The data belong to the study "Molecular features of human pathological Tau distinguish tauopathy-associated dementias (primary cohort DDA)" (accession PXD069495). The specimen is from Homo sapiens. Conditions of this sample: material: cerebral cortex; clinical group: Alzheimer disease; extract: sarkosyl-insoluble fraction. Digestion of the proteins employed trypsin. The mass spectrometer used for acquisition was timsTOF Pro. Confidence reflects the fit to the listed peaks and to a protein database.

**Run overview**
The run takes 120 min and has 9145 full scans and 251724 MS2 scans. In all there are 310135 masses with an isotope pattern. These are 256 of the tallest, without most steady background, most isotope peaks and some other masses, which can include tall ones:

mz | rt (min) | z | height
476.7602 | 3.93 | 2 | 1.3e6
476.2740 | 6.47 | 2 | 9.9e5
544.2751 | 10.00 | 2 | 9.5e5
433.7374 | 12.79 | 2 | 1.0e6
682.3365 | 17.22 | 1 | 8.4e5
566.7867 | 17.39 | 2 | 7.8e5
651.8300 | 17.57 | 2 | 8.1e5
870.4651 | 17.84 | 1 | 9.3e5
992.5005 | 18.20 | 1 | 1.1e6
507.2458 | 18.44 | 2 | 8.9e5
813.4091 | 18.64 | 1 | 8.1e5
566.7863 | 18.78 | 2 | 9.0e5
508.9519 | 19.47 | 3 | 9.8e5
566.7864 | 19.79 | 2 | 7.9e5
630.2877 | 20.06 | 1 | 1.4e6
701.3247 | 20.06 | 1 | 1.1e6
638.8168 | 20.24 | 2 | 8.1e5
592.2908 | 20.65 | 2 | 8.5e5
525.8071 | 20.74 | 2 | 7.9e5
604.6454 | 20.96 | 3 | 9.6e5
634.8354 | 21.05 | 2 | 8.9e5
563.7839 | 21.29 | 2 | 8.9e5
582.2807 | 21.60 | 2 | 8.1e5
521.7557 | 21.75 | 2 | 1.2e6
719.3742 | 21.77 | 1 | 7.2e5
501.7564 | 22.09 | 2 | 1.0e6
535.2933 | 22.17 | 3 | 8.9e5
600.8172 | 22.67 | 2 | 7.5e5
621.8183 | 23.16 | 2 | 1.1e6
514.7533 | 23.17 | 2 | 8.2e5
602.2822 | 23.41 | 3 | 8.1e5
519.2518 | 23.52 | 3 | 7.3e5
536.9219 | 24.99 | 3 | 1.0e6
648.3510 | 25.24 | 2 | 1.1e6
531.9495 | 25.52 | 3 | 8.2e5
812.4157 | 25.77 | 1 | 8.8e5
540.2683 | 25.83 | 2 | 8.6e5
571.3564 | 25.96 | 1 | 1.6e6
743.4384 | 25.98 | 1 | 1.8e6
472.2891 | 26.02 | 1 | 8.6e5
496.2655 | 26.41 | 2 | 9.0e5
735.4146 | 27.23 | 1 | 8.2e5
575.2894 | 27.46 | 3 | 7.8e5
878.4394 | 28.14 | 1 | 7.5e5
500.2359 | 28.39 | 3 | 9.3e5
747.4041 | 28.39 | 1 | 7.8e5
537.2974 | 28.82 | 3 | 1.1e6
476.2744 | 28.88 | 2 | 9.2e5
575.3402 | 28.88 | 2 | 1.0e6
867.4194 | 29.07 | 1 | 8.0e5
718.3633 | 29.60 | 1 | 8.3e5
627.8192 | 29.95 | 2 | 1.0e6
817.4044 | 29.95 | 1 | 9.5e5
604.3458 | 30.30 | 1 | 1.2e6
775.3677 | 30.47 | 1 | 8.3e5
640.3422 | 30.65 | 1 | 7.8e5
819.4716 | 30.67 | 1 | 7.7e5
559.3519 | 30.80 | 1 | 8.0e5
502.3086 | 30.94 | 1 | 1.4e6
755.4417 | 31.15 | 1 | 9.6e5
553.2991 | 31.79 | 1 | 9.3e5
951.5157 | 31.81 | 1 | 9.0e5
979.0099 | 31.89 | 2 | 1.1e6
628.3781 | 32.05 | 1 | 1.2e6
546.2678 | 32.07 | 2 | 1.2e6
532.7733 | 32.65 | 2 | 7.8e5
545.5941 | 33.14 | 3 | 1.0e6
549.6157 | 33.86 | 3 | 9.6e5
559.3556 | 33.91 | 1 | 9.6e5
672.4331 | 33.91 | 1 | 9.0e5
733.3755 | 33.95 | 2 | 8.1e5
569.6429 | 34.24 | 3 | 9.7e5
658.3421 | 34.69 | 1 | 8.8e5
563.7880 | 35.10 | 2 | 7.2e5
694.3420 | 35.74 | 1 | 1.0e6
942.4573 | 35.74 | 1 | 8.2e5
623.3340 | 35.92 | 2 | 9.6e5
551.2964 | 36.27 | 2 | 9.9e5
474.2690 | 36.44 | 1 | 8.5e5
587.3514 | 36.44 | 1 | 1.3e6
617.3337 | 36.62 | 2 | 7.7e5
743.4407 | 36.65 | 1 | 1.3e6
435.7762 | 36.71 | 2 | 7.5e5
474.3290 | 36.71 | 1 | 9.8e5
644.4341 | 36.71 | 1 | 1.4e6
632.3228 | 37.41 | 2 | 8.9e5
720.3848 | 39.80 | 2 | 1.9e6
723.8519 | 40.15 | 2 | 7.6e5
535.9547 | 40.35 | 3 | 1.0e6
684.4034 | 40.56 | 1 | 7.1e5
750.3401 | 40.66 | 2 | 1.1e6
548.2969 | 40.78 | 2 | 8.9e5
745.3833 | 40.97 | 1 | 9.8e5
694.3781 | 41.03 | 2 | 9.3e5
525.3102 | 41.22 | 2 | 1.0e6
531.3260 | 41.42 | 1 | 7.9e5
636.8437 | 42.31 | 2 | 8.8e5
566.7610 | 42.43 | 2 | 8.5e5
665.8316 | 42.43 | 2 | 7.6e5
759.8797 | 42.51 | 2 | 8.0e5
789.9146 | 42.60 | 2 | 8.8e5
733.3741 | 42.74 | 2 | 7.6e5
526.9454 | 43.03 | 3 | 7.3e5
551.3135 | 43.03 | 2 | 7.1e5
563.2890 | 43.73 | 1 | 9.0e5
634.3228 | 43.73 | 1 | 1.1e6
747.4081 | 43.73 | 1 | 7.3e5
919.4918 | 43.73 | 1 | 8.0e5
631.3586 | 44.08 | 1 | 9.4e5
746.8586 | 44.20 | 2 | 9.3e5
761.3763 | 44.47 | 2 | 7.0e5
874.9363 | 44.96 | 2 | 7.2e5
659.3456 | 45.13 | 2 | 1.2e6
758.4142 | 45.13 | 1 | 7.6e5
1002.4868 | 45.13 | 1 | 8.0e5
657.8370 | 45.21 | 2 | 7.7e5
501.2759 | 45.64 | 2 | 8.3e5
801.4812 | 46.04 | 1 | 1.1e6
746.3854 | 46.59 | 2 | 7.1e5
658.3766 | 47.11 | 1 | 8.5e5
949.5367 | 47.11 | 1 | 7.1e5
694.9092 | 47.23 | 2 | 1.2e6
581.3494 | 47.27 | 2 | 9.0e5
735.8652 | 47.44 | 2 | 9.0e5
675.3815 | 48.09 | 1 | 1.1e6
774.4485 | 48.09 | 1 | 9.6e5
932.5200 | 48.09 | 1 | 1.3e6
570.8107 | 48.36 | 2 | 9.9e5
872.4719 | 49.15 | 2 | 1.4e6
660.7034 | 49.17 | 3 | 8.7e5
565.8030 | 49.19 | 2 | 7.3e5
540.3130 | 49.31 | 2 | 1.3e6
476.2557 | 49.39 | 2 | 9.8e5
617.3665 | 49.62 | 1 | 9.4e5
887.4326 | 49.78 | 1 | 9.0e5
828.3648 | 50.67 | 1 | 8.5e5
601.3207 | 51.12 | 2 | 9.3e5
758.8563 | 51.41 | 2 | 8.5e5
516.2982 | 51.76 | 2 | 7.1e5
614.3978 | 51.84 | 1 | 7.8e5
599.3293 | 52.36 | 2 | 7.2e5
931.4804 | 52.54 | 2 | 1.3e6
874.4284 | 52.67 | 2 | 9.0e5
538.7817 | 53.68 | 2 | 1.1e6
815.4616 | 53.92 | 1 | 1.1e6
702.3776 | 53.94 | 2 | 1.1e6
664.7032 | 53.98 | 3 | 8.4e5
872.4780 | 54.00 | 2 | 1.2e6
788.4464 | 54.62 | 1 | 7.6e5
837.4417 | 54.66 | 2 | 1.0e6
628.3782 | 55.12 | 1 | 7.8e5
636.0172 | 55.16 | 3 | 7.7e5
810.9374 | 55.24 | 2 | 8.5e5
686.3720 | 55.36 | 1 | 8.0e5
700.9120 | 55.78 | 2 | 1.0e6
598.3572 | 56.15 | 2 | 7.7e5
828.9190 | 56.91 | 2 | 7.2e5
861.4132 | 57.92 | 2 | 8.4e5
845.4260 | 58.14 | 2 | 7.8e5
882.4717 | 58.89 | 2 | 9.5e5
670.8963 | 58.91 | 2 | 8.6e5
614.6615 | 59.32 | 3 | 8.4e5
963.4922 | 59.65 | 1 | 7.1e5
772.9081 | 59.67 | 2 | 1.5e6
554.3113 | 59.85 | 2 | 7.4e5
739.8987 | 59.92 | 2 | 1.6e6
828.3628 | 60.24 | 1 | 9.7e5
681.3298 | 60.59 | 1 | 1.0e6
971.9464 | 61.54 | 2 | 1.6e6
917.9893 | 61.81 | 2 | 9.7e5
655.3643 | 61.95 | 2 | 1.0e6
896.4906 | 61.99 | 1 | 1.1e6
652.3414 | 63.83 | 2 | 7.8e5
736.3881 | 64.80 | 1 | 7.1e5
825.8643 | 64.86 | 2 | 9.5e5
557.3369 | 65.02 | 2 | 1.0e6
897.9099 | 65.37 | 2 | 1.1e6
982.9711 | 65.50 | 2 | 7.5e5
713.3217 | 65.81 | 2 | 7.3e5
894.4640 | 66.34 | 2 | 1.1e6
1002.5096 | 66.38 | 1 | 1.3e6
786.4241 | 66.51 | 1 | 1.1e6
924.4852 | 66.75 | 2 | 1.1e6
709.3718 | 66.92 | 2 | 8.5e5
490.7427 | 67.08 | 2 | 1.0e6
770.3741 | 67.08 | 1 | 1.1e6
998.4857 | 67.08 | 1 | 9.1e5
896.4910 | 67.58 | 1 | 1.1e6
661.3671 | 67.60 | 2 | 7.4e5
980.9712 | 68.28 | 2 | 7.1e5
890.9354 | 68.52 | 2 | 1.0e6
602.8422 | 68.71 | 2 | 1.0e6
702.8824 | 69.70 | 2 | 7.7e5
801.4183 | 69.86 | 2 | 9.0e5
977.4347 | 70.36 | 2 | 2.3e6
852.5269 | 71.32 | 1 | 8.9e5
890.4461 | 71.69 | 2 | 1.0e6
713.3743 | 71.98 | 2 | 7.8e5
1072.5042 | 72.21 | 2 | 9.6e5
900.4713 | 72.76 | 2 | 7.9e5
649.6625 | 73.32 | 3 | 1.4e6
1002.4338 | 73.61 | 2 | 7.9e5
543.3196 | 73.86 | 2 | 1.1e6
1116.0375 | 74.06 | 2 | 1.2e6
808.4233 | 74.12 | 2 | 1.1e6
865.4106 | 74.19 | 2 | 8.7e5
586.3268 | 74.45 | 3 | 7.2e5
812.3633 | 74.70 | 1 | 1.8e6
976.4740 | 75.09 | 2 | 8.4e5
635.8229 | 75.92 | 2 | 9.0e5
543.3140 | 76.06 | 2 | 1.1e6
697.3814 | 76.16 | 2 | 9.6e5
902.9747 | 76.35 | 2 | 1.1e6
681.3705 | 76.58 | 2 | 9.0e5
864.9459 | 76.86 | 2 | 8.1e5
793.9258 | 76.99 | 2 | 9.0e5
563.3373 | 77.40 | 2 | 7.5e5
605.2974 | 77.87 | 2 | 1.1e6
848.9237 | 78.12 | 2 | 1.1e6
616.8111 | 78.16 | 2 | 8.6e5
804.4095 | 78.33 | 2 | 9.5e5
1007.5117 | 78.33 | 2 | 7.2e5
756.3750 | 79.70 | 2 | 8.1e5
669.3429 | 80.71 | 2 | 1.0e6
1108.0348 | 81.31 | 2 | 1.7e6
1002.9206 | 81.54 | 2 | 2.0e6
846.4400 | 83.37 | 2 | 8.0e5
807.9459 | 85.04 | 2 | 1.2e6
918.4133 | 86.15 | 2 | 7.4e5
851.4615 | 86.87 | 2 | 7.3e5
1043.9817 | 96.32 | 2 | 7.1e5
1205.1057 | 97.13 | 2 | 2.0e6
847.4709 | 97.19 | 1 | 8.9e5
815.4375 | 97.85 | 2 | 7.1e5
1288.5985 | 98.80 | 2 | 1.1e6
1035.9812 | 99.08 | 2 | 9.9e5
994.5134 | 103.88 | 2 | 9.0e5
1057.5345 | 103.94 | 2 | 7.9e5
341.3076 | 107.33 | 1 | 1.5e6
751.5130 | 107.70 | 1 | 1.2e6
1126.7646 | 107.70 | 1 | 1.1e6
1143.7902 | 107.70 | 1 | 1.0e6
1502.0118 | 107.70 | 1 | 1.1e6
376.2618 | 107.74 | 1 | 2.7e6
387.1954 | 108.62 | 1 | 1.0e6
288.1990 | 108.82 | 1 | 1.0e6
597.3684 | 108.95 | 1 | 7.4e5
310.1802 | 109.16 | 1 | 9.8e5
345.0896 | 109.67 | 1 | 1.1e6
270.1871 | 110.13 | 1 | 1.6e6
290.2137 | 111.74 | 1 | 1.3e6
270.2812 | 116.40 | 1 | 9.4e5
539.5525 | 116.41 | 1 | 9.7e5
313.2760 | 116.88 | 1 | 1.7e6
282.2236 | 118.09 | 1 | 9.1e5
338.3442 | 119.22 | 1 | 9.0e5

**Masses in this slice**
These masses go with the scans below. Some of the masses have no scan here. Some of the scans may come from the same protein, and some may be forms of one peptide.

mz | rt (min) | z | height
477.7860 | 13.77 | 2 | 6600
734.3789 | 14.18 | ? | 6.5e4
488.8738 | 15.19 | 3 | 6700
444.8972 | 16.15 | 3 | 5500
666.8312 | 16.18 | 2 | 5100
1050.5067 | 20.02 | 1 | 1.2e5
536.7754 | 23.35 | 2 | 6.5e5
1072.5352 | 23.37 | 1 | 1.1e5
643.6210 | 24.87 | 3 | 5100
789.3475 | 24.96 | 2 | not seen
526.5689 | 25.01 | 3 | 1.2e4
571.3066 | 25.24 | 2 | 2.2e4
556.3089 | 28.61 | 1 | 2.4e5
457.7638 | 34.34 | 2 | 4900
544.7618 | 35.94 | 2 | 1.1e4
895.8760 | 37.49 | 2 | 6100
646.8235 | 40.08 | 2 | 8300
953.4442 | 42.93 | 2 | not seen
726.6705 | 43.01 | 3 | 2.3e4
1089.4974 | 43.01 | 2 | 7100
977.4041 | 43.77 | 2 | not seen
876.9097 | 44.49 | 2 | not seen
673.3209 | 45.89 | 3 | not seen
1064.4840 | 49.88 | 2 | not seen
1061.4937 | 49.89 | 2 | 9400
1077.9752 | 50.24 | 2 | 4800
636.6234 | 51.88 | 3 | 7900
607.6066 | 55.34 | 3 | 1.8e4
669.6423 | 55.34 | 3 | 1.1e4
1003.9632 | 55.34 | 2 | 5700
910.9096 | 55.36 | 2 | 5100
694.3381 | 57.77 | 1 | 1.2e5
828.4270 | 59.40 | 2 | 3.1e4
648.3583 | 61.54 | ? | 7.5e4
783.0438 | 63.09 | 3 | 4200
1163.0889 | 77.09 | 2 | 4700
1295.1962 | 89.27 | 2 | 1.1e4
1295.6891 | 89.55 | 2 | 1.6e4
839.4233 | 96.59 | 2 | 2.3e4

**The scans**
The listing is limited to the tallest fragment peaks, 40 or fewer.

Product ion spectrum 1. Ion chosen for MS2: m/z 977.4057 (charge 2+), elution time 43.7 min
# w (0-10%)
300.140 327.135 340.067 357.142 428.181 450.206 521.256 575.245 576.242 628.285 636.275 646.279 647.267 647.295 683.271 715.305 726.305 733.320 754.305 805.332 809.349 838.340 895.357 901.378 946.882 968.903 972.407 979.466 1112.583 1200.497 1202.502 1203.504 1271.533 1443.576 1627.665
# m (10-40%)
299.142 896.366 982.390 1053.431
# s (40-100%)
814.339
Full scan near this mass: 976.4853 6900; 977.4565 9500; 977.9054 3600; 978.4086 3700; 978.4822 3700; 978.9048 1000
Assigned peaks:
mz,ion
814.339,y16++
982.390,y9
1053.431,y10
896.366,y8 M+1
299.142,a2
895.357,y8
972.407,b9
1200.497,y11
357.142,int(PSGD)
636.275,y5
327.135,b2
901.378,b8
805.332,y16-H2O++
521.256,y4
1271.533,y12
1627.665,y16
838.340,y7
683.271,b6
754.305,b7
575.245,int(PSGDAF)
726.305,a7
1443.576,y14
428.181,int(PSGDA)
450.206,y3
968.903,precursor-NH3++
1203.504,b12
First choice: YYPSGDAFASGSDDATC[+71.0371]R
Match probability: 0.99
Protein: Guanine nucleotide-binding protein subunit beta-5 (GNB5, O14775)

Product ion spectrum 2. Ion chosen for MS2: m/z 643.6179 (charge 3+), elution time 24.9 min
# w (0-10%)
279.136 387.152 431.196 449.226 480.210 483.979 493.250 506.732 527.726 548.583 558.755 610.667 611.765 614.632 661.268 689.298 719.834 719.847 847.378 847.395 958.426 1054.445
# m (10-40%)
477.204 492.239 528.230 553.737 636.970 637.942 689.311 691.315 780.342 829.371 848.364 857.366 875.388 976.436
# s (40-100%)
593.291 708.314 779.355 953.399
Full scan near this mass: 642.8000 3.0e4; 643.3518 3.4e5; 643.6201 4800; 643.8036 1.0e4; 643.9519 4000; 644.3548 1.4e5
Assigned peaks:
mz,ion
779.355,y7
953.399,y8
708.314,y6
593.291,y5
976.436,b9
477.204,y8++
875.388,b8
637.942,precursor-NH3+++
492.239,y4
689.311,b7
611.765,y10-H2O++
1054.445,y9
847.395,a8
958.426,b9-H2O
480.210,b9-NH3++
527.726,y9++
387.152,int(PSSD)
First choice: KSPSSDSWTC[+71.0371]ADTSTER
Match probability: 0.99
Protein: ADP-ribosylation factor GTPase-activating protein 1 (ARFGAP1, Q8N6T3)

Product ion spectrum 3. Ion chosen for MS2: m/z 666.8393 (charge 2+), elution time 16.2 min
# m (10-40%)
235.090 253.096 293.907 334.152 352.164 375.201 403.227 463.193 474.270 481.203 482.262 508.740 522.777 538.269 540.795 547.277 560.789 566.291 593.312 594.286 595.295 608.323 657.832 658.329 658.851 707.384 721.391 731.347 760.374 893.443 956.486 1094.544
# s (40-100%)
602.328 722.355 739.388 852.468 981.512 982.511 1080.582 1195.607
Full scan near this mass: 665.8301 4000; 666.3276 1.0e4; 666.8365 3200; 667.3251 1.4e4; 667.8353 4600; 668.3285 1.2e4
Assigned peaks:
mz,ion
739.388,y6
1080.582,y9
852.468,y7
602.328,y5
1195.607,y10
722.355,y6-NH3
981.512,y8
481.203,b4
253.096,b2
658.329,precursor-NH3++
352.164,b3
463.193,b4-H2O
657.832,precursor-H2O++
375.201,y3
334.152,b3-H2O
594.286,b5
566.291,a5
474.270,y4
731.347,b6
482.262,y8-H2O++
540.795,y9++
First choice: HDVELHQVAER
Match probability: 0.99
Protein: Guanine nucleotide-binding protein subunit beta-5 (GNB5, O14775)

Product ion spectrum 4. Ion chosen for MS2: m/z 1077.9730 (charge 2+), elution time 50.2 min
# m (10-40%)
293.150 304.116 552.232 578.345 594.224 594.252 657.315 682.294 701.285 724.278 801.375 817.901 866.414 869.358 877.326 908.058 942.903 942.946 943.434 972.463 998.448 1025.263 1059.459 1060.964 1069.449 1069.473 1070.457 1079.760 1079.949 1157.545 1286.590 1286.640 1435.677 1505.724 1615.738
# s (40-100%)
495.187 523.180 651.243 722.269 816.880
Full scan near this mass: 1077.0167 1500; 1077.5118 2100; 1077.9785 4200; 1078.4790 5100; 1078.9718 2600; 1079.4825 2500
Assigned peaks:
mz,ion
816.880,y14++
523.180,b5
495.187,a5
651.243,b6
722.269,b7
1286.590,y11
1069.449,precursor-NH3++
1157.545,y10
866.414,y15++
1615.738,y14-NH3
First choice: SGQC[+47.9847]VQAFETHESDINSVR
Match probability: 0.35
Protein: Guanine nucleotide-binding protein subunit beta-5 (GNB5, O14775), if the peptide is right

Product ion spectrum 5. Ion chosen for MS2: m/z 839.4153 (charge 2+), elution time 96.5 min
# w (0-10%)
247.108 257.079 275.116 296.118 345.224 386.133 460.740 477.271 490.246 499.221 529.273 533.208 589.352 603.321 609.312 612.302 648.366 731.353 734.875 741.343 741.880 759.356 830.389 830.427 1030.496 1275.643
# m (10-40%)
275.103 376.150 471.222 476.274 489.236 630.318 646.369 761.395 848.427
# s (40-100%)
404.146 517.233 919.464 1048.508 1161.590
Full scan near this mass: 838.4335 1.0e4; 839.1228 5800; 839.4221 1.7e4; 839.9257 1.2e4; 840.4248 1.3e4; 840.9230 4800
Assigned peaks: nothing assigned
First choice: no reliable match

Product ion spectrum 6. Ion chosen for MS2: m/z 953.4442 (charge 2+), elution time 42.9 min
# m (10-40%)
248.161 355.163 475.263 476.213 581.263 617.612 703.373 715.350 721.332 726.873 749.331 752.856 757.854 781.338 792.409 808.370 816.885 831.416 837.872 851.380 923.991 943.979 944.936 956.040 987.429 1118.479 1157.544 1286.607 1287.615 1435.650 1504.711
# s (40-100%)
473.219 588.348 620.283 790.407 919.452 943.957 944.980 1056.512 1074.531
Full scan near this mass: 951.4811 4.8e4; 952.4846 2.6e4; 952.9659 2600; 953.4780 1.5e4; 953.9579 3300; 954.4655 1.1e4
Assigned peaks:
mz,ion
588.348,y5
473.219,b4
1056.512,y9
620.283,b5
790.407,y7
919.452,y8
808.370,y14-NH3++
752.856,y13++
703.373,y6
749.331,b6
944.936,precursor-NH3++
1157.544,y10
476.213,int(QAFE)
816.885,y14++
1504.711,y13
1287.615,y11 M+1
475.263,y4
987.429,b8
721.332,a6
1286.607,y11
First choice: C[+71.0371]VQAFETHESDINSVR
Match probability: 0.99
Protein: Guanine nucleotide-binding protein subunit beta-5 (GNB5, O14775)

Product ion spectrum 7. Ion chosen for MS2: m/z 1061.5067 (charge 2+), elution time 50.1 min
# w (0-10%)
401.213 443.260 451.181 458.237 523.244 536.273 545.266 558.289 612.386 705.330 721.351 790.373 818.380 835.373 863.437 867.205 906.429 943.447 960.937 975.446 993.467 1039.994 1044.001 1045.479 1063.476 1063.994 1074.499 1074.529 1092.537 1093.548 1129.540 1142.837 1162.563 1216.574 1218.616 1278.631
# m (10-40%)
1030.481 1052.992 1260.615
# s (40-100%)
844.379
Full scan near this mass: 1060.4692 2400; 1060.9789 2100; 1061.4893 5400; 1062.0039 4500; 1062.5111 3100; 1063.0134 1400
Assigned peaks:
mz,ion
844.379,y8
1030.481,y10
1260.615,b12-H2O
1052.992,precursor-NH3++
1129.540,y11
993.467,b9
1216.574,y12
943.447,y9
721.351,b6
558.289,b5
1092.537,b10
443.260,b4
1074.529,b10-H2O
906.429,b8
1278.631,b12
401.213,y3
960.937,y18-NH3++
545.266,y5
818.380,b7-NH3
458.237,y4
975.446,b9-H2O
First choice: ALR[+0.9840]TDYNASVSVPDSSGPER
Match probability: 0.90
Protein: Heterogeneous nuclear ribonucleoprotein K (HNRNPK, P61978)

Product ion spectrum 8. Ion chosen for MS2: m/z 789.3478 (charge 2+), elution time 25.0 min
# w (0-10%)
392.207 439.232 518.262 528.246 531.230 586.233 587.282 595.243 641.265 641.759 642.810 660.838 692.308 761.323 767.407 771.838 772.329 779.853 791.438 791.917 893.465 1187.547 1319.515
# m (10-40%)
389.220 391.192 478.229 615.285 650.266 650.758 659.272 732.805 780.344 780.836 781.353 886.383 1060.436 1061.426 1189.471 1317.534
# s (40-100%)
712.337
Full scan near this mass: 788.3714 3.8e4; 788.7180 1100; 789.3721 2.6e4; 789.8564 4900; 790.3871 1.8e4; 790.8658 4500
Assigned peaks:
mz,ion
712.337,y6
886.383,y7
659.272,y10++
650.758,y10-NH3++
732.805,y11++
1189.471,y9
478.229,y4
1060.436,y8
650.266,y10-H2O++
389.220,b3
780.836,precursor-NH3++
391.192,y3
615.285,y5
1317.534,y10
780.344,precursor-H2O++
518.262,b4
586.233,y9-H2O++
692.308,b5
595.243,y9++
First choice: LFQEC[+71.0371]C[+71.0371]PHSTDR
Match probability: 0.99
Protein: Heterogeneous nuclear ribonucleoprotein K (HNRNPK, P61978)

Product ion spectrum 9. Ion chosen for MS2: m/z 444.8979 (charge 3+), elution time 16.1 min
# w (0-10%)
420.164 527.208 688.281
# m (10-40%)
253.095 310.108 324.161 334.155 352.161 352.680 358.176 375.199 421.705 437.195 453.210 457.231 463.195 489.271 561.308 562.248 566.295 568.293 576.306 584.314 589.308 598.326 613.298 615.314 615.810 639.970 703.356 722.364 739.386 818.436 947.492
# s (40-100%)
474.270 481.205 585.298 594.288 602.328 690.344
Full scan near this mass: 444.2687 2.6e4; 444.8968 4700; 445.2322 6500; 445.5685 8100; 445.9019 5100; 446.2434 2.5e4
The same neutral mass as scan 3, at another charge and at about the same time. Shared peaks include scan 3's b2, b3, b4, b5, y3, y4, y5 and y6.
Assigned peaks:
mz,ion
602.328,y5
481.205,b4
594.288,b5
474.270,y4
585.298,y5-NH3
739.386,y6
457.231,int(DVEL)
566.295,a5
334.155,b3-H2O
375.199,y3
584.314,y5-H2O
352.161,b3
453.210,a4
463.195,b4-H2O
253.095,b2
722.364,y6-NH3
589.308,y10-H2O++
358.176,y3-NH3
First choice: HDVELHQVAER
Match probability: 0.99
Protein: Guanine nucleotide-binding protein subunit beta-5 (GNB5, O14775)

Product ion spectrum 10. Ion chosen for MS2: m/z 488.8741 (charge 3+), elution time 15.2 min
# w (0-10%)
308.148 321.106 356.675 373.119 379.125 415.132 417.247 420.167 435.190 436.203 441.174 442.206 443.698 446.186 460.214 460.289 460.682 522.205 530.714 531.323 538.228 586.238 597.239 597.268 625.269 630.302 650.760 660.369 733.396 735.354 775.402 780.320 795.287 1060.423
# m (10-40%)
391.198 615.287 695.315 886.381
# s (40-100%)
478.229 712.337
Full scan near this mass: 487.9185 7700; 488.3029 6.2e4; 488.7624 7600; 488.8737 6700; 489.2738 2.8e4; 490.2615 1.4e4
Compared with scan 8, this peptide measures about 113.08 Da lighter. Shared peaks include that scan's y3, y4, y5, y6, y7 and y8.
Assigned peaks:
mz,ion
712.337,y6
478.229,y4
615.287,y5
886.381,y7
391.198,y3
695.315,y6-NH3
650.760,y10-NH3++
441.174,int(HSTD)
443.698,y7++
530.714,y8++
1060.423,y8
538.228,int(PHSTD)
522.205,y8-NH3++
460.214,y4-H2O
435.190,y7-NH3++
597.268,y5-H2O
586.238,y9-H2O++
308.148,y5++
356.675,y6++
First choice: FQEC[+71.0371]C[+71.0371]PHSTDR
Match probability: 0.99
Protein: Heterogeneous nuclear ribonucleoprotein K (HNRNPK, P61978)

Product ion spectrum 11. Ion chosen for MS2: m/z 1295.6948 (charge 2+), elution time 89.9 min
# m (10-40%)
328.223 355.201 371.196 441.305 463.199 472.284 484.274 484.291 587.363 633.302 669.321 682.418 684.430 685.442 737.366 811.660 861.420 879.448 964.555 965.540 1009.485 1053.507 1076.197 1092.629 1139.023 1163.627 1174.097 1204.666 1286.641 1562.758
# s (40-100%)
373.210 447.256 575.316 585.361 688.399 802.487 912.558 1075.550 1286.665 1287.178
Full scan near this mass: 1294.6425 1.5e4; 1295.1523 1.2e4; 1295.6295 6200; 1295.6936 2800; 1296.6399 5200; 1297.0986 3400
Assigned peaks:
mz,ion
373.210,int(TITG)
1287.178,precursor-NH3++
688.399,y6
575.316,y5
1075.550,y19++
447.256,y4
1286.665,precursor-H2O++
682.418,b7-H2O
964.555,y8
1174.097,y21-NH3++
328.223,b3
1163.627,y10
441.305,b4
First choice: IITITGTQDQIQN[+0.9840]AQYLLQNSVK
Match probability: 0.50
Alternatives: IITITGTQDQ[+0.9840]IQNAQYLLQNSVK, 0.10; IITITGTQDQIQ[+0.9840]NAQYLLQNSVK, 0.10; IITITGTQ[+0.9840]DQIQNAQYLLQNSVK, 0.10
The peaks do not settle the modification site.
Protein: Heterogeneous nuclear ribonucleoprotein K (HNRNPK, P61978), if the peptide is right

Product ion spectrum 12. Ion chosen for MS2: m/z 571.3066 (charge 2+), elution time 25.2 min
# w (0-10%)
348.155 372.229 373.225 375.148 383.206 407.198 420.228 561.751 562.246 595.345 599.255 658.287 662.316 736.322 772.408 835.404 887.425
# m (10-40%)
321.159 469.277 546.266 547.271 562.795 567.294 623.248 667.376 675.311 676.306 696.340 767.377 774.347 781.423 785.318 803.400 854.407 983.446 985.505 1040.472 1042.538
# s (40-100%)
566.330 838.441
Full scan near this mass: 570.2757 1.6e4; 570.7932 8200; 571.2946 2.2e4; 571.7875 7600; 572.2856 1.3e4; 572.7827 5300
Assigned peaks:
mz,ion
566.330,y5
838.441,y8
469.277,y4
667.376,y6
781.423,y7
1042.538,y10
985.505,y9
562.795,precursor-NH3++
372.229,y3
First choice: VGFGNTPPPQK
Match probability: 0.99
Protein: ADP-ribosylation factor GTPase-activating protein 1 (ARFGAP1, Q8N6T3)

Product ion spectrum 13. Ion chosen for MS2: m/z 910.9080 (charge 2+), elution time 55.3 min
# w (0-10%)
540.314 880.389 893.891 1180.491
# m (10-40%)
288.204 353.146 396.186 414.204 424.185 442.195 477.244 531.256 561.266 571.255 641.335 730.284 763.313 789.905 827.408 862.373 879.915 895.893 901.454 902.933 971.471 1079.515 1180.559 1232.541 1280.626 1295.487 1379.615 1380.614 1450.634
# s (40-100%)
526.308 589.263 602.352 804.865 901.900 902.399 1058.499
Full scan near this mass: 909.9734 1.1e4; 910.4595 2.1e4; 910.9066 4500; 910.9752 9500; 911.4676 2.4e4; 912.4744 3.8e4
Assigned peaks:
mz,ion
902.399,precursor-NH3++
589.263,b6
526.308,y4
901.900,precursor-H2O++
1058.499,y9
804.865,y14++
1232.541,y10
442.195,b5
971.471,y8
561.266,a6
571.255,b6-H2O
353.146,b4-H2O
763.313,b7
424.185,b5-H2O
641.335,y5
1450.634,y12
1295.487,b12
1379.615,y11
862.373,y15++
827.408,y6
288.204,y2
1180.491,b11
First choice: PDGTAFC[+71.0371]SGSWDHTLR
Match probability: 0.99
Protein: Guanine nucleotide-binding protein subunit beta-5 (GNB5, O14775)

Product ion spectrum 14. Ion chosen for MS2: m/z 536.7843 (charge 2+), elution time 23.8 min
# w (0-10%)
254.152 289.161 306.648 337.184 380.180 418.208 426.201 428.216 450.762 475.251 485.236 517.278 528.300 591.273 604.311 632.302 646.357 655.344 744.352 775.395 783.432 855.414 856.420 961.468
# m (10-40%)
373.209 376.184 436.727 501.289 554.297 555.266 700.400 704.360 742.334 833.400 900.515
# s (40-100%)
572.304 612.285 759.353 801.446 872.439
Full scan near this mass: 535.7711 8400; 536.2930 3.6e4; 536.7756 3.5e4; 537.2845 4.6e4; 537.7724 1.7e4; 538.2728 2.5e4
Assigned peaks:
mz,ion
872.439,y7
759.353,y6
612.285,y5
436.727,y7++
555.266,y4
742.334,y6-NH3
418.208,y3
289.161,y2
380.180,y6++
655.344,b6
855.414,y7-NH3
428.216,y7-NH3++
306.648,y5++
First choice: SILFGHENR
Match probability: 0.99
Protein: Guanine nucleotide-binding protein subunit beta-5 (GNB5, O14775)

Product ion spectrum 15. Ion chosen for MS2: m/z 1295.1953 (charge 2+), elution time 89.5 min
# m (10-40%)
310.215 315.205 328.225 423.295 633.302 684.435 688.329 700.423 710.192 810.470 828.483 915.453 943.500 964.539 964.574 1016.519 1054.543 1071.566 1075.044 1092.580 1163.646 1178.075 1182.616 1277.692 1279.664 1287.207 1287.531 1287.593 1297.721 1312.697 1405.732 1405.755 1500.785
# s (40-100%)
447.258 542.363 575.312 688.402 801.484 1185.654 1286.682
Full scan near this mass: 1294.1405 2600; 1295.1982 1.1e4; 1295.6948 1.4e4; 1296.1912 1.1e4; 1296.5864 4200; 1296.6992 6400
Assigned peaks:
mz,ion
688.402,y6
575.312,y5
1286.682,precursor-NH3++
542.363,b5
447.258,y4
801.484,y7
1277.692,y11
1071.566,b10
423.295,b4-H2O
700.423,b7
328.225,b3
1054.543,b10-NH3
1163.646,y10
1312.697,b12
964.539,y8
1075.044,y19++
310.215,b3-H2O
315.205,y3-H2O
810.470,b8-H2O
1405.732,y12
943.500,b9
828.483,b8
First choice: IITITGTQDQIQNAQYLLQNSVK
Match probability: 0.99
Protein: Heterogeneous nuclear ribonucleoprotein K (HNRNPK, P61978)

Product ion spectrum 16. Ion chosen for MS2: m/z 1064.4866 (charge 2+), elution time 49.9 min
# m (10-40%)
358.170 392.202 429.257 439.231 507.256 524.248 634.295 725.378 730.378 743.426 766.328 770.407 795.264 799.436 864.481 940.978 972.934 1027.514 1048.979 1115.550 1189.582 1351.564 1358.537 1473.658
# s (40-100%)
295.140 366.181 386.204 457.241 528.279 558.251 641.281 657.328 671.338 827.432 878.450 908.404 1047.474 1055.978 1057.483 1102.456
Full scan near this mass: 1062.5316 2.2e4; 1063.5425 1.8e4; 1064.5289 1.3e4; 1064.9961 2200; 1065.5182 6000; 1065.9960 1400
Assigned peaks:
mz,ion
386.204,b4
1102.456,y8
657.328,b7
528.279,b6
1055.978,precursor-NH3++
457.241,b5
439.231,b5-H2O
392.202,y3
358.170,int(SQAA)
770.407,b8
1189.582,b11
634.295,y5
First choice: VSQAAAELQQYC[+71.0371]MQNAC[+71.0371]K
Match probability: 0.99
Protein: Guanine nucleotide-binding protein G(I)/G(S)/G(O) subunit gamma-10 (GNG10, P50151)

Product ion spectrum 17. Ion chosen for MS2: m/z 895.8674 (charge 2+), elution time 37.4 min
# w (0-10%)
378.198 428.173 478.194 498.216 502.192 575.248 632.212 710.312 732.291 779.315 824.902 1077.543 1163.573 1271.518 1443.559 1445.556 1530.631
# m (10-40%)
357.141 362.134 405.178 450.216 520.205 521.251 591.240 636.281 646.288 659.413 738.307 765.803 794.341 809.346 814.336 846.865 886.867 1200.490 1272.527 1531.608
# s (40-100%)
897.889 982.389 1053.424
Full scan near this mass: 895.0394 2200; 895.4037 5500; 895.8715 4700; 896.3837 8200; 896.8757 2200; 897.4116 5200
Compared with scan 1, the neutral mass is about 163.08 Da lighter. Shared peaks include that scan's y4, y5, y9, y10, y11, y12, y14 and y16++. Moved by the same mass: scan 1's b6 to 520.205 (b5 here), b7 to 591.240 (b6 here), b8 to 738.307 (b7 here), b9 to 809.346 (b8 here).
Assigned peaks:
mz,ion
982.389,y9
1053.424,y10
814.336,y16++
521.251,y4
591.240,b6
1200.490,y11
738.307,b7
809.346,b8
636.281,y5
405.178,b4
886.867,precursor-H2O++
765.803,y15++
357.141,int(PSGD)
520.205,b5
450.216,y3
575.248,int(PSGDAF)
1271.518,y12
710.312,a7
1443.559,y14
1530.631,y15
502.192,b5-H2O
First choice: YPSGDAFASGSDDATC[+71.0371]R
Match probability: 0.99
Protein: Guanine nucleotide-binding protein subunit beta-5 (GNB5, O14775)

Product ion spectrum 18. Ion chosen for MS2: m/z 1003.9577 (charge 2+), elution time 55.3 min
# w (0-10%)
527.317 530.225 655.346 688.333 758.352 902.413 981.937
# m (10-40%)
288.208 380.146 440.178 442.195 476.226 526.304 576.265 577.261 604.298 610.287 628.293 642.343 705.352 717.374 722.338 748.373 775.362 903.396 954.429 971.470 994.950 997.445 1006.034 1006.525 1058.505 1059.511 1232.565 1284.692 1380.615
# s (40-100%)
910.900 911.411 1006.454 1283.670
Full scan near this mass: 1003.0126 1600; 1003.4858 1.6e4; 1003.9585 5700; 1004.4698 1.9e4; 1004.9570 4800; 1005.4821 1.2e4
Relative to scan 13, the neutral mass is about 186.10 Da heavier. The two peak together, so the shorter may have broken off the longer in the ion source. The peaks in common include scan 13's y2, y4, y8, y9 and y10. Moved by the same mass: scan 13's b5 to 628.293 (b7 here), b6 to 775.362 (b8 here).
Assigned peaks:
mz,ion
910.900,y16++
994.950,precursor-H2O++
628.293,b7
775.362,b8
526.304,y4
610.287,b7-H2O
954.429,y17++
1059.511,y9 M+1
971.470,y8
1058.505,y9
288.208,y2
1232.565,y10
442.195,int(PDGTA)
First choice: VSPDGTAFC[+71.0371]SGSWDHTLR
Match probability: 0.90
Protein: Guanine nucleotide-binding protein subunit beta-5 (GNB5, O14775)

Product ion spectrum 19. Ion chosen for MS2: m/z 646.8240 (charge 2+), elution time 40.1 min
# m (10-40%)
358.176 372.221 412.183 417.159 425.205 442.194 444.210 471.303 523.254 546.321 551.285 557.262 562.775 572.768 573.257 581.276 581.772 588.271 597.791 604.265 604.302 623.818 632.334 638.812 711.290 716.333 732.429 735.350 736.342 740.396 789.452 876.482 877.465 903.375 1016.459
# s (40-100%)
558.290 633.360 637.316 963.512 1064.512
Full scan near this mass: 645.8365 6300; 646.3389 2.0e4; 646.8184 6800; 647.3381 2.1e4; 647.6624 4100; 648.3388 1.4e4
Assigned peaks:
mz,ion
963.512,y10
633.360,y6
876.482,y9
789.452,y8
732.429,y7
417.159,b4
546.321,y5
First choice: DDVSSGVSQLASK
Match probability: 0.99
Protein: ADP-ribosylation factor GTPase-activating protein 1 (ARFGAP1, Q8N6T3)

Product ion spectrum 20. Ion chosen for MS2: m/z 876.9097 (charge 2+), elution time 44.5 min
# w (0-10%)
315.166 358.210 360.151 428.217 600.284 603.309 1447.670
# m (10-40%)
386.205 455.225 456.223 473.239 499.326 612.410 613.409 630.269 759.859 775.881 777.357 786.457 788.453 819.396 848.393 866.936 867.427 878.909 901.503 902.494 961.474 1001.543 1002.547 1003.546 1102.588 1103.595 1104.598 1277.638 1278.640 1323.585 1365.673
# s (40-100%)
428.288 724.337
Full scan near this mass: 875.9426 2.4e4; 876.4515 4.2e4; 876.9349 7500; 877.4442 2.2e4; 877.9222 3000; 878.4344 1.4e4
Assigned peaks:
mz,ion
724.337,y14++
759.859,y15++
848.393,y8
777.357,y7
961.474,y9
603.309,y6
600.284,int(PSGC[+71.0371]AI)
1447.670,y14
First choice: AYAPSGC[+71.0371]AIAC[+71.0371]GGLDNK
Match probability: 0.90
Protein: Guanine nucleotide-binding protein subunit beta-5 (GNB5, O14775)

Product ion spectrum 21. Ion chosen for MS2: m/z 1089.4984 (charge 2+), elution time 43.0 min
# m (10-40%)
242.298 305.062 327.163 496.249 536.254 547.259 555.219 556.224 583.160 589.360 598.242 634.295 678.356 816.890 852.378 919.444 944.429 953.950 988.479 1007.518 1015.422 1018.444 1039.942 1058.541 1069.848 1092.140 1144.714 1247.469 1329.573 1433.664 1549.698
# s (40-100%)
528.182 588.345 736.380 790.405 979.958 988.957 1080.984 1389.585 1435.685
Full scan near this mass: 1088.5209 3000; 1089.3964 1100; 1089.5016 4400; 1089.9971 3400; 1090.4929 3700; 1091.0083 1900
Relative to scan 6, this peptide measures about 272.11 Da heavier. Recurring here: scan 6's y5, y7, y8 and y14++.
Assigned peaks:
mz,ion
790.405,y7
1080.984,precursor-NH3++
588.345,y5
944.429,y16-H2O++
919.444,y8
1433.664,y12
816.890,y14++
852.378,b15++
First choice: SGQC[+71.0371]VQAFETHESDINSVR
Match probability: 0.90
Protein: Guanine nucleotide-binding protein subunit beta-5 (GNB5, O14775)

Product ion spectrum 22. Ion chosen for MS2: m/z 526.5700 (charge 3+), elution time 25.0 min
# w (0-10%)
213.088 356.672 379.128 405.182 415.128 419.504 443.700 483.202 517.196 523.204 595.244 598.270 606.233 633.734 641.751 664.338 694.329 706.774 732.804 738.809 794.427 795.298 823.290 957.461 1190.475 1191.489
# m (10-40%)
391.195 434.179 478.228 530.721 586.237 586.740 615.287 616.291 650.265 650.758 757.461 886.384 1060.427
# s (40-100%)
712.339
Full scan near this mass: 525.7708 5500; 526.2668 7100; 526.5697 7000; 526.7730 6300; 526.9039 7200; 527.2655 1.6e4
The same neutral mass as scan 8, at another charge and at about the same time. The peaks in common include scan 8's y3, y4, y5, y6, y7, y8, y9++ and y11++.
Assigned peaks:
mz,ion
712.339,y6
478.228,y4
650.758,y10-NH3++
886.384,y7
1060.427,y8
530.721,y8++
586.237,y9-H2O++
586.740,y9-H2O++ M+1
615.287,y5
650.265,y10-H2O++
391.195,y3
595.244,y9++
356.672,y6++
732.804,y11++
443.700,y7++
694.329,y6-H2O
First choice: LFQEC[+71.0371]C[+71.0371]PHSTDR
Match probability: 0.99
Protein: Heterogeneous nuclear ribonucleoprotein K (HNRNPK, P61978)

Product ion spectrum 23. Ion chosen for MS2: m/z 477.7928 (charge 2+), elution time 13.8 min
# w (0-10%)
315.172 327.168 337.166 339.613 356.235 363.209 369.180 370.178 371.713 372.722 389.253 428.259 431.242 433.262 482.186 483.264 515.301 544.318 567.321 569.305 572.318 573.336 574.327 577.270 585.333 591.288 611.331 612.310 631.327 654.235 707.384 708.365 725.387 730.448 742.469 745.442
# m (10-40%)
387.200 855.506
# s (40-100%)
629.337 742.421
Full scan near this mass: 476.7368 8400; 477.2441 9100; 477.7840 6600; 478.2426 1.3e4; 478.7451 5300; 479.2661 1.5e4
Assigned peaks:
mz,ion
629.337,y6
742.421,y7
387.200,y3
855.506,y8
612.310,y6-NH3
315.172,y6++
370.178,y3-NH3
572.318,y5
428.259,y8++
371.713,y7++
515.301,y4
725.387,y7-NH3
611.331,y6-H2O
First choice: VLIGGKPDR
Match probability: 0.99
Protein: Heterogeneous nuclear ribonucleoprotein K (HNRNPK, P61978)

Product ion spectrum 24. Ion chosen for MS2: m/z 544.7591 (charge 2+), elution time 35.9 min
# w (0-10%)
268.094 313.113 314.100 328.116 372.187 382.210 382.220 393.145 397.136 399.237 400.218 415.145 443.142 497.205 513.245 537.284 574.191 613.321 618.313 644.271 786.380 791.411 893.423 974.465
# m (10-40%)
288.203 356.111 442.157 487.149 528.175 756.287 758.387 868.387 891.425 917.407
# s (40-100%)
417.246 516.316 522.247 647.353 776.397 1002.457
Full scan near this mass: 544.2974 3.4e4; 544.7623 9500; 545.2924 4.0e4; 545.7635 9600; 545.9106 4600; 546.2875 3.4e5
Assigned peaks:
mz,ion
516.316,y4
647.353,y5
776.397,y6
417.246,y3
288.203,y2
891.425,y7
758.387,y6-H2O
442.157,b4
328.116,int(T[-18.0106]DE)
400.218,y3-NH3
974.465,y8
313.113,b3
399.237,y3-H2O
First choice: NT[-18.0106]DEMVELR
Match probability: 0.90
Protein: Heterogeneous nuclear ribonucleoprotein K (HNRNPK, P61978)

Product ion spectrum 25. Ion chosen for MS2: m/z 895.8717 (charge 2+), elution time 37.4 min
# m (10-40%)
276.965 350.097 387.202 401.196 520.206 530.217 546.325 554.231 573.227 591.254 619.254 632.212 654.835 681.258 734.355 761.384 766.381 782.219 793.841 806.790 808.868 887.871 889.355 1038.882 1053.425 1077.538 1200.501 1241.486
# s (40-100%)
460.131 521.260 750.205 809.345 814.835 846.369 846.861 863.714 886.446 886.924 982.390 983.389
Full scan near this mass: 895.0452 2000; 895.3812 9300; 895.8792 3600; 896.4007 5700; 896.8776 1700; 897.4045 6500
Same precursor as scan 17 and at about the same time. Shared peaks include scan 17's b5, b8, y4, y9, y10 and y11.
Assigned peaks:
mz,ion
521.260,y4
982.390,y9
809.345,b8
1200.501,y11
520.206,b5
573.227,b6-H2O
1053.425,y10
619.254,y5-NH3
First choice: YPSGDAFASGSDDATC[+71.0371]R
Match probability: 0.90
Protein: Guanine nucleotide-binding protein subunit beta-5 (GNB5, O14775)

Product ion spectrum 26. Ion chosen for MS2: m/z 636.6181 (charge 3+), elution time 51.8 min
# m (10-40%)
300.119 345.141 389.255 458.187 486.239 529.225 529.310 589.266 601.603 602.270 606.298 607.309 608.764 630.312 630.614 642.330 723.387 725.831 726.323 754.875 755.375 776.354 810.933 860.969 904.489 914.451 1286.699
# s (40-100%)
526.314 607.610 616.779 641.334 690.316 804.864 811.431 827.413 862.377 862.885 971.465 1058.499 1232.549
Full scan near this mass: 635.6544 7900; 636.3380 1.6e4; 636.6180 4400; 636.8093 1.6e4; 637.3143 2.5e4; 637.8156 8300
Compared with scan 13, the neutral mass is about 87.03 Da heavier. Recurring here: scan 13's y4, y5, y6, y8, y9, y10, y14++ and y15++. Moved by the same mass: that scan's b5 to 529.225 (b6 here).
Assigned peaks:
mz,ion
607.610,y16+++
641.334,y5
690.316,y11++
526.314,y4
616.779,y10++
971.465,y8
1058.499,y9
862.885,y15++ M+1
827.413,y6
804.864,y14++
862.377,y15++
1232.549,y10
630.614,precursor-H2O+++
725.831,y12++
529.225,b6
486.239,y8++
389.255,y3
458.187,b5
776.354,y13++
914.451,y7
300.119,b3
345.141,int(DGTA)
First choice: SPDGTAFC[+71.0371]SGSWDHTLR
Match probability: 0.99
Protein: Guanine nucleotide-binding protein subunit beta-5 (GNB5, O14775)

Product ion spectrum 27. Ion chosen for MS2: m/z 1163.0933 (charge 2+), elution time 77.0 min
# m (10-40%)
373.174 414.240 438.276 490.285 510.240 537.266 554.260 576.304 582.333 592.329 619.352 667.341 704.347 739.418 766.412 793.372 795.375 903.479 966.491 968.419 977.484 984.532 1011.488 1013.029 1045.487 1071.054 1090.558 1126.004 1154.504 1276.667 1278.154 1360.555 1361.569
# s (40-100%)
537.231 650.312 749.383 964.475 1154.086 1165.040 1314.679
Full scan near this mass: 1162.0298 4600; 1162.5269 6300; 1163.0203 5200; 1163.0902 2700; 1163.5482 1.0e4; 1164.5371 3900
Assigned peaks:
mz,ion
650.312,b7-NH3
1154.086,precursor-H2O++
537.231,b6-NH3
1314.679,y12
749.383,b8-NH3
766.412,b8
903.479,y8
667.341,b7
554.260,b6
984.532,y18++
1090.558,y21-NH3++
490.285,y4
1013.029,y19++
1011.488,b10
First choice: QGN[+0.9840]GPVLVC[+71.0371]APSNIAVDQLTEK
Match probability: 0.90
Protein: Regulator of nonsense transcripts 1 (UPF1, Q92900)

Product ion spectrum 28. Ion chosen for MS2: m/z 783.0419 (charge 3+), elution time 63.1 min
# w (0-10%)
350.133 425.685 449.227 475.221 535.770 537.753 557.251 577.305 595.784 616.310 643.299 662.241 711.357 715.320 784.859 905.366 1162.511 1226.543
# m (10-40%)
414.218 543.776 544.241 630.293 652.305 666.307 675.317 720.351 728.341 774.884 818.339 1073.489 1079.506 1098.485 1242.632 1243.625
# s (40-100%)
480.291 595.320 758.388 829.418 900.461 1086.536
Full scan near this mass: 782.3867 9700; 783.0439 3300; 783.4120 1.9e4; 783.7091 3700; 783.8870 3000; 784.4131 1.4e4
Assigned peaks:
mz,ion
829.418,y7
480.291,y4
900.461,y8
1086.536,y9
595.320,y5
758.388,y6
543.776,y9++
1243.625,y11 M+1
1242.632,y11
720.351,y19+++
414.218,int(GVWA)
1162.511,b11
577.305,y5-H2O
905.366,b8
475.221,int(YDPV)
350.133,int(AYD)
First choice: TSPTQESC[+71.0371]TVGVWAAYDPVHK
Match probability: 0.90
Protein: Zinc finger FYVE domain-containing protein 1 (ZFYVE1, Q9HBF4)

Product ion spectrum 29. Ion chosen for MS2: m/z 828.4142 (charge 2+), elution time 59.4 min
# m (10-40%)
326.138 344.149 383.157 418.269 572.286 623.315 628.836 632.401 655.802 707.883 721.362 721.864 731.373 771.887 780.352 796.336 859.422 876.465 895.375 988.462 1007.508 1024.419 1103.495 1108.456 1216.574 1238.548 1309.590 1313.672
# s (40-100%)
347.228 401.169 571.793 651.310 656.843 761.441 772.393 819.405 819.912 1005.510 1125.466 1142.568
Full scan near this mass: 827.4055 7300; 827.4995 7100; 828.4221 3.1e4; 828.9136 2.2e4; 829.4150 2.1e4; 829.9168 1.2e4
Assigned peaks: nothing assigned
First choice: no reliable match

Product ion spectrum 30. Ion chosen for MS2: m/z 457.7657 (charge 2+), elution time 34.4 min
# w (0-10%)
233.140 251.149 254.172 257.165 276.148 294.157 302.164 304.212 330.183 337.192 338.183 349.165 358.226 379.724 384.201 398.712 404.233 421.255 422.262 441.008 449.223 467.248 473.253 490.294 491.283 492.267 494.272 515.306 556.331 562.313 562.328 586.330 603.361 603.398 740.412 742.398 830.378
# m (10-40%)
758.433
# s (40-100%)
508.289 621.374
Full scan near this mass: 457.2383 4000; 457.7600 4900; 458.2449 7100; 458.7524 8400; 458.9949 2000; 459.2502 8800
Assigned peaks:
mz,ion
621.374,y5
508.289,y4
758.433,y6
251.149,int(HL)
257.165,y2-NH3
603.361,y5-H2O
294.157,b3
276.148,b3-H2O
379.724,y6++
494.272,b5
740.412,b7
421.255,y3
404.233,y3-NH3
338.183,int(HLS)
First choice: GVHLSFVR
Match probability: 0.99
Protein: ADP-ribosylation factor GTPase-activating protein 1 (ARFGAP1, Q8N6T3)

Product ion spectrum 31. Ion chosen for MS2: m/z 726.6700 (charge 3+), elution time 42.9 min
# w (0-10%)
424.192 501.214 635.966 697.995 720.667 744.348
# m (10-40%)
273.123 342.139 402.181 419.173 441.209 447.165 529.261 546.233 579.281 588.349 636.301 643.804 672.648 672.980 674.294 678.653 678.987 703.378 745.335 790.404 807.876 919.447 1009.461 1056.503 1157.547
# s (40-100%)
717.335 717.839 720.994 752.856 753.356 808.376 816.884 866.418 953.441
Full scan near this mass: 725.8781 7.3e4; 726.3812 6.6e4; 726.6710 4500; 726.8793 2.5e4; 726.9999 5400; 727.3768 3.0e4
The same neutral mass as scan 21, at another charge and at about the same time. The peaks in common include scan 21's y5, y7, y8 and y14++.
Assigned peaks:
mz,ion
953.441,y16++
816.884,y14++
866.418,y15++
753.356,y13++ M+1
752.856,y13++
717.839,y12++ M+1
808.376,y14-NH3++
717.335,y12++
720.994,precursor-NH3+++
678.987,y17+++ M+1
919.447,y8
579.281,y10++
790.404,y7
643.804,y11++
419.173,a4
273.123,b3
447.165,b4
546.233,b5
1157.547,y10
678.653,y17+++
745.335,b7
1056.503,y9
807.876,y14-H2O++
636.301,y16+++ M+1
588.349,y5
674.294,b6
402.181,int(QC[+71.0371]V)
703.378,y6
720.667,precursor-H2O+++
744.348,y13-NH3++
635.966,y16+++
First choice: SGQC[+71.0371]VQAFETHESDINSVR
Match probability: 0.99
Protein: Guanine nucleotide-binding protein subunit beta-5 (GNB5, O14775)

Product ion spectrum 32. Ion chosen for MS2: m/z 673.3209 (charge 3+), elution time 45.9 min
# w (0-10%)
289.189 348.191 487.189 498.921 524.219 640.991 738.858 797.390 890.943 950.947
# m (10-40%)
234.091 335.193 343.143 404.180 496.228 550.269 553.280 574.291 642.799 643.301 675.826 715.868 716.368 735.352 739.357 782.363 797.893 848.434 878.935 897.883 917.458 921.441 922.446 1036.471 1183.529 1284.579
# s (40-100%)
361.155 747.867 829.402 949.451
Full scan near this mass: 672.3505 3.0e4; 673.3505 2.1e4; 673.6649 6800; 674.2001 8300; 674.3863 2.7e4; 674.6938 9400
Assigned peaks:
mz,ion
747.867,y13++
829.402,y14++
361.155,b3
343.143,b3-H2O
716.368,y13-CH4SO++ M+1
234.091,a2
715.868,y13-CH4SO++
739.357,y13-NH3++
878.935,y15++
574.291,int(PLTFD)
922.446,y16++
921.441,y8
1036.471,y9
643.301,y11++ M+1
642.799,y11++
550.269,y5
1284.579,y11
1183.529,y10
289.189,y3
738.858,y13-H2O++
524.219,b4
First choice: C[+71.0371]SVYPLTFDKNENM[+15.9949]AAK
Match probability: 0.99
Protein: Guanine nucleotide-binding protein subunit beta-5 (GNB5, O14775)

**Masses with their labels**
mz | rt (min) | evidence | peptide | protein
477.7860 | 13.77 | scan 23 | VLIGGKPDR | HNRNPK
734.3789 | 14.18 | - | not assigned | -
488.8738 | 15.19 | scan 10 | FQEC[+71.0371]C[+71.0371]PHSTDR | HNRNPK
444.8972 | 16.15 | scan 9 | HDVELHQVAER | GNB5
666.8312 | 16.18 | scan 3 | HDVELHQVAER | GNB5
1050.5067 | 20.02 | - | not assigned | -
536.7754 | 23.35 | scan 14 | SILFGHENR | GNB5
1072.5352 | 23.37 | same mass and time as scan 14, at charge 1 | SILFGHENR | GNB5
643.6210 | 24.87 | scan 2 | KSPSSDSWTC[+71.0371]ADTSTER | ARFGAP1
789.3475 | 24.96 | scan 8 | LFQEC[+71.0371]C[+71.0371]PHSTDR | HNRNPK
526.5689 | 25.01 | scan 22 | LFQEC[+71.0371]C[+71.0371]PHSTDR | HNRNPK
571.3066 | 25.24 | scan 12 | VGFGNTPPPQK | ARFGAP1
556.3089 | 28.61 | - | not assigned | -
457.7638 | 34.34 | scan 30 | GVHLSFVR | ARFGAP1
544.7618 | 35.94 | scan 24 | NT[-18.0106]DEMVELR | HNRNPK
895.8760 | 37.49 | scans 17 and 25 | YPSGDAFASGSDDATC[+71.0371]R | GNB5
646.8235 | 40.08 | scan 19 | DDVSSGVSQLASK | ARFGAP1
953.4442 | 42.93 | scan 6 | C[+71.0371]VQAFETHESDINSVR | GNB5
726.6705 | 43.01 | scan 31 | SGQC[+71.0371]VQAFETHESDINSVR | GNB5
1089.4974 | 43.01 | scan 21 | SGQC[+71.0371]VQAFETHESDINSVR | GNB5
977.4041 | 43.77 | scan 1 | YYPSGDAFASGSDDATC[+71.0371]R | GNB5
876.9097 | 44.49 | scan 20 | AYAPSGC[+71.0371]AIAC[+71.0371]GGLDNK | GNB5
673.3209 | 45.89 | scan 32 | C[+71.0371]SVYPLTFDKNENM[+15.9949]AAK | GNB5
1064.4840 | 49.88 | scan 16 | VSQAAAELQQYC[+71.0371]MQNAC[+71.0371]K | GNG10
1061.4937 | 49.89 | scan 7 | ALR[+0.9840]TDYNASVSVPDSSGPER | HNRNPK
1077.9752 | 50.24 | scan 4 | SGQC[+47.9847]VQAFETHESDINSVR (only a guess) | GNB5, if the peptide is right
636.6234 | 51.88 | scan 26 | SPDGTAFC[+71.0371]SGSWDHTLR | GNB5
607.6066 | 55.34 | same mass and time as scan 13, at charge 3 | PDGTAFC[+71.0371]SGSWDHTLR | GNB5
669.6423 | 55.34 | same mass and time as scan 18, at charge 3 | VSPDGTAFC[+71.0371]SGSWDHTLR | GNB5
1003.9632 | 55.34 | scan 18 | VSPDGTAFC[+71.0371]SGSWDHTLR | GNB5
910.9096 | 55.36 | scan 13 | PDGTAFC[+71.0371]SGSWDHTLR | GNB5
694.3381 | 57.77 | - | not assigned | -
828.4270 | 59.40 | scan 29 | not assigned | -
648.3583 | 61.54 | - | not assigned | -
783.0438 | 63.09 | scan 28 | TSPTQESC[+71.0371]TVGVWAAYDPVHK | ZFYVE1
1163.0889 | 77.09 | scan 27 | QGN[+0.9840]GPVLVC[+71.0371]APSNIAVDQLTEK | UPF1
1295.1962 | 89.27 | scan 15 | IITITGTQDQIQNAQYLLQNSVK | HNRNPK
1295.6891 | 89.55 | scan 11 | IITITGTQDQIQN[+0.9840]AQYLLQNSVK (uncertain) | HNRNPK, if the peptide is right
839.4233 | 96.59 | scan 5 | not assigned | -

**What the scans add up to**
- Scans 1, 3, 6, 9, 13, 14, 17, 18, 20, 21, 25, 26, 31 and 32: 11 peptides of Guanine nucleotide-binding protein subunit beta-5 (GNB5, O14775). These scans cover residues 76-86, 154-187, 270-306, 361-369 and 375-392 of its 395 residues. Scan 4 may belong here too.
- Scans 2, 12, 19 and 30: 4 peptides of ADP-ribosylation factor GTPase-activating protein 1 (ARFGAP1, Q8N6T3). These scans cover residues 53-60, 184-194, 266-278 and 342-358 of its 406 residues.
- Scans 7, 8, 10, 15, 22, 23 and 24: 6 peptides of Heterogeneous nuclear ribonucleoprotein K (HNRNPK, P61978). These scans cover residues 38-46, 67-86, 180-191, 193-201 and 434-456 of its 463 residues. Scan 11 may belong here too.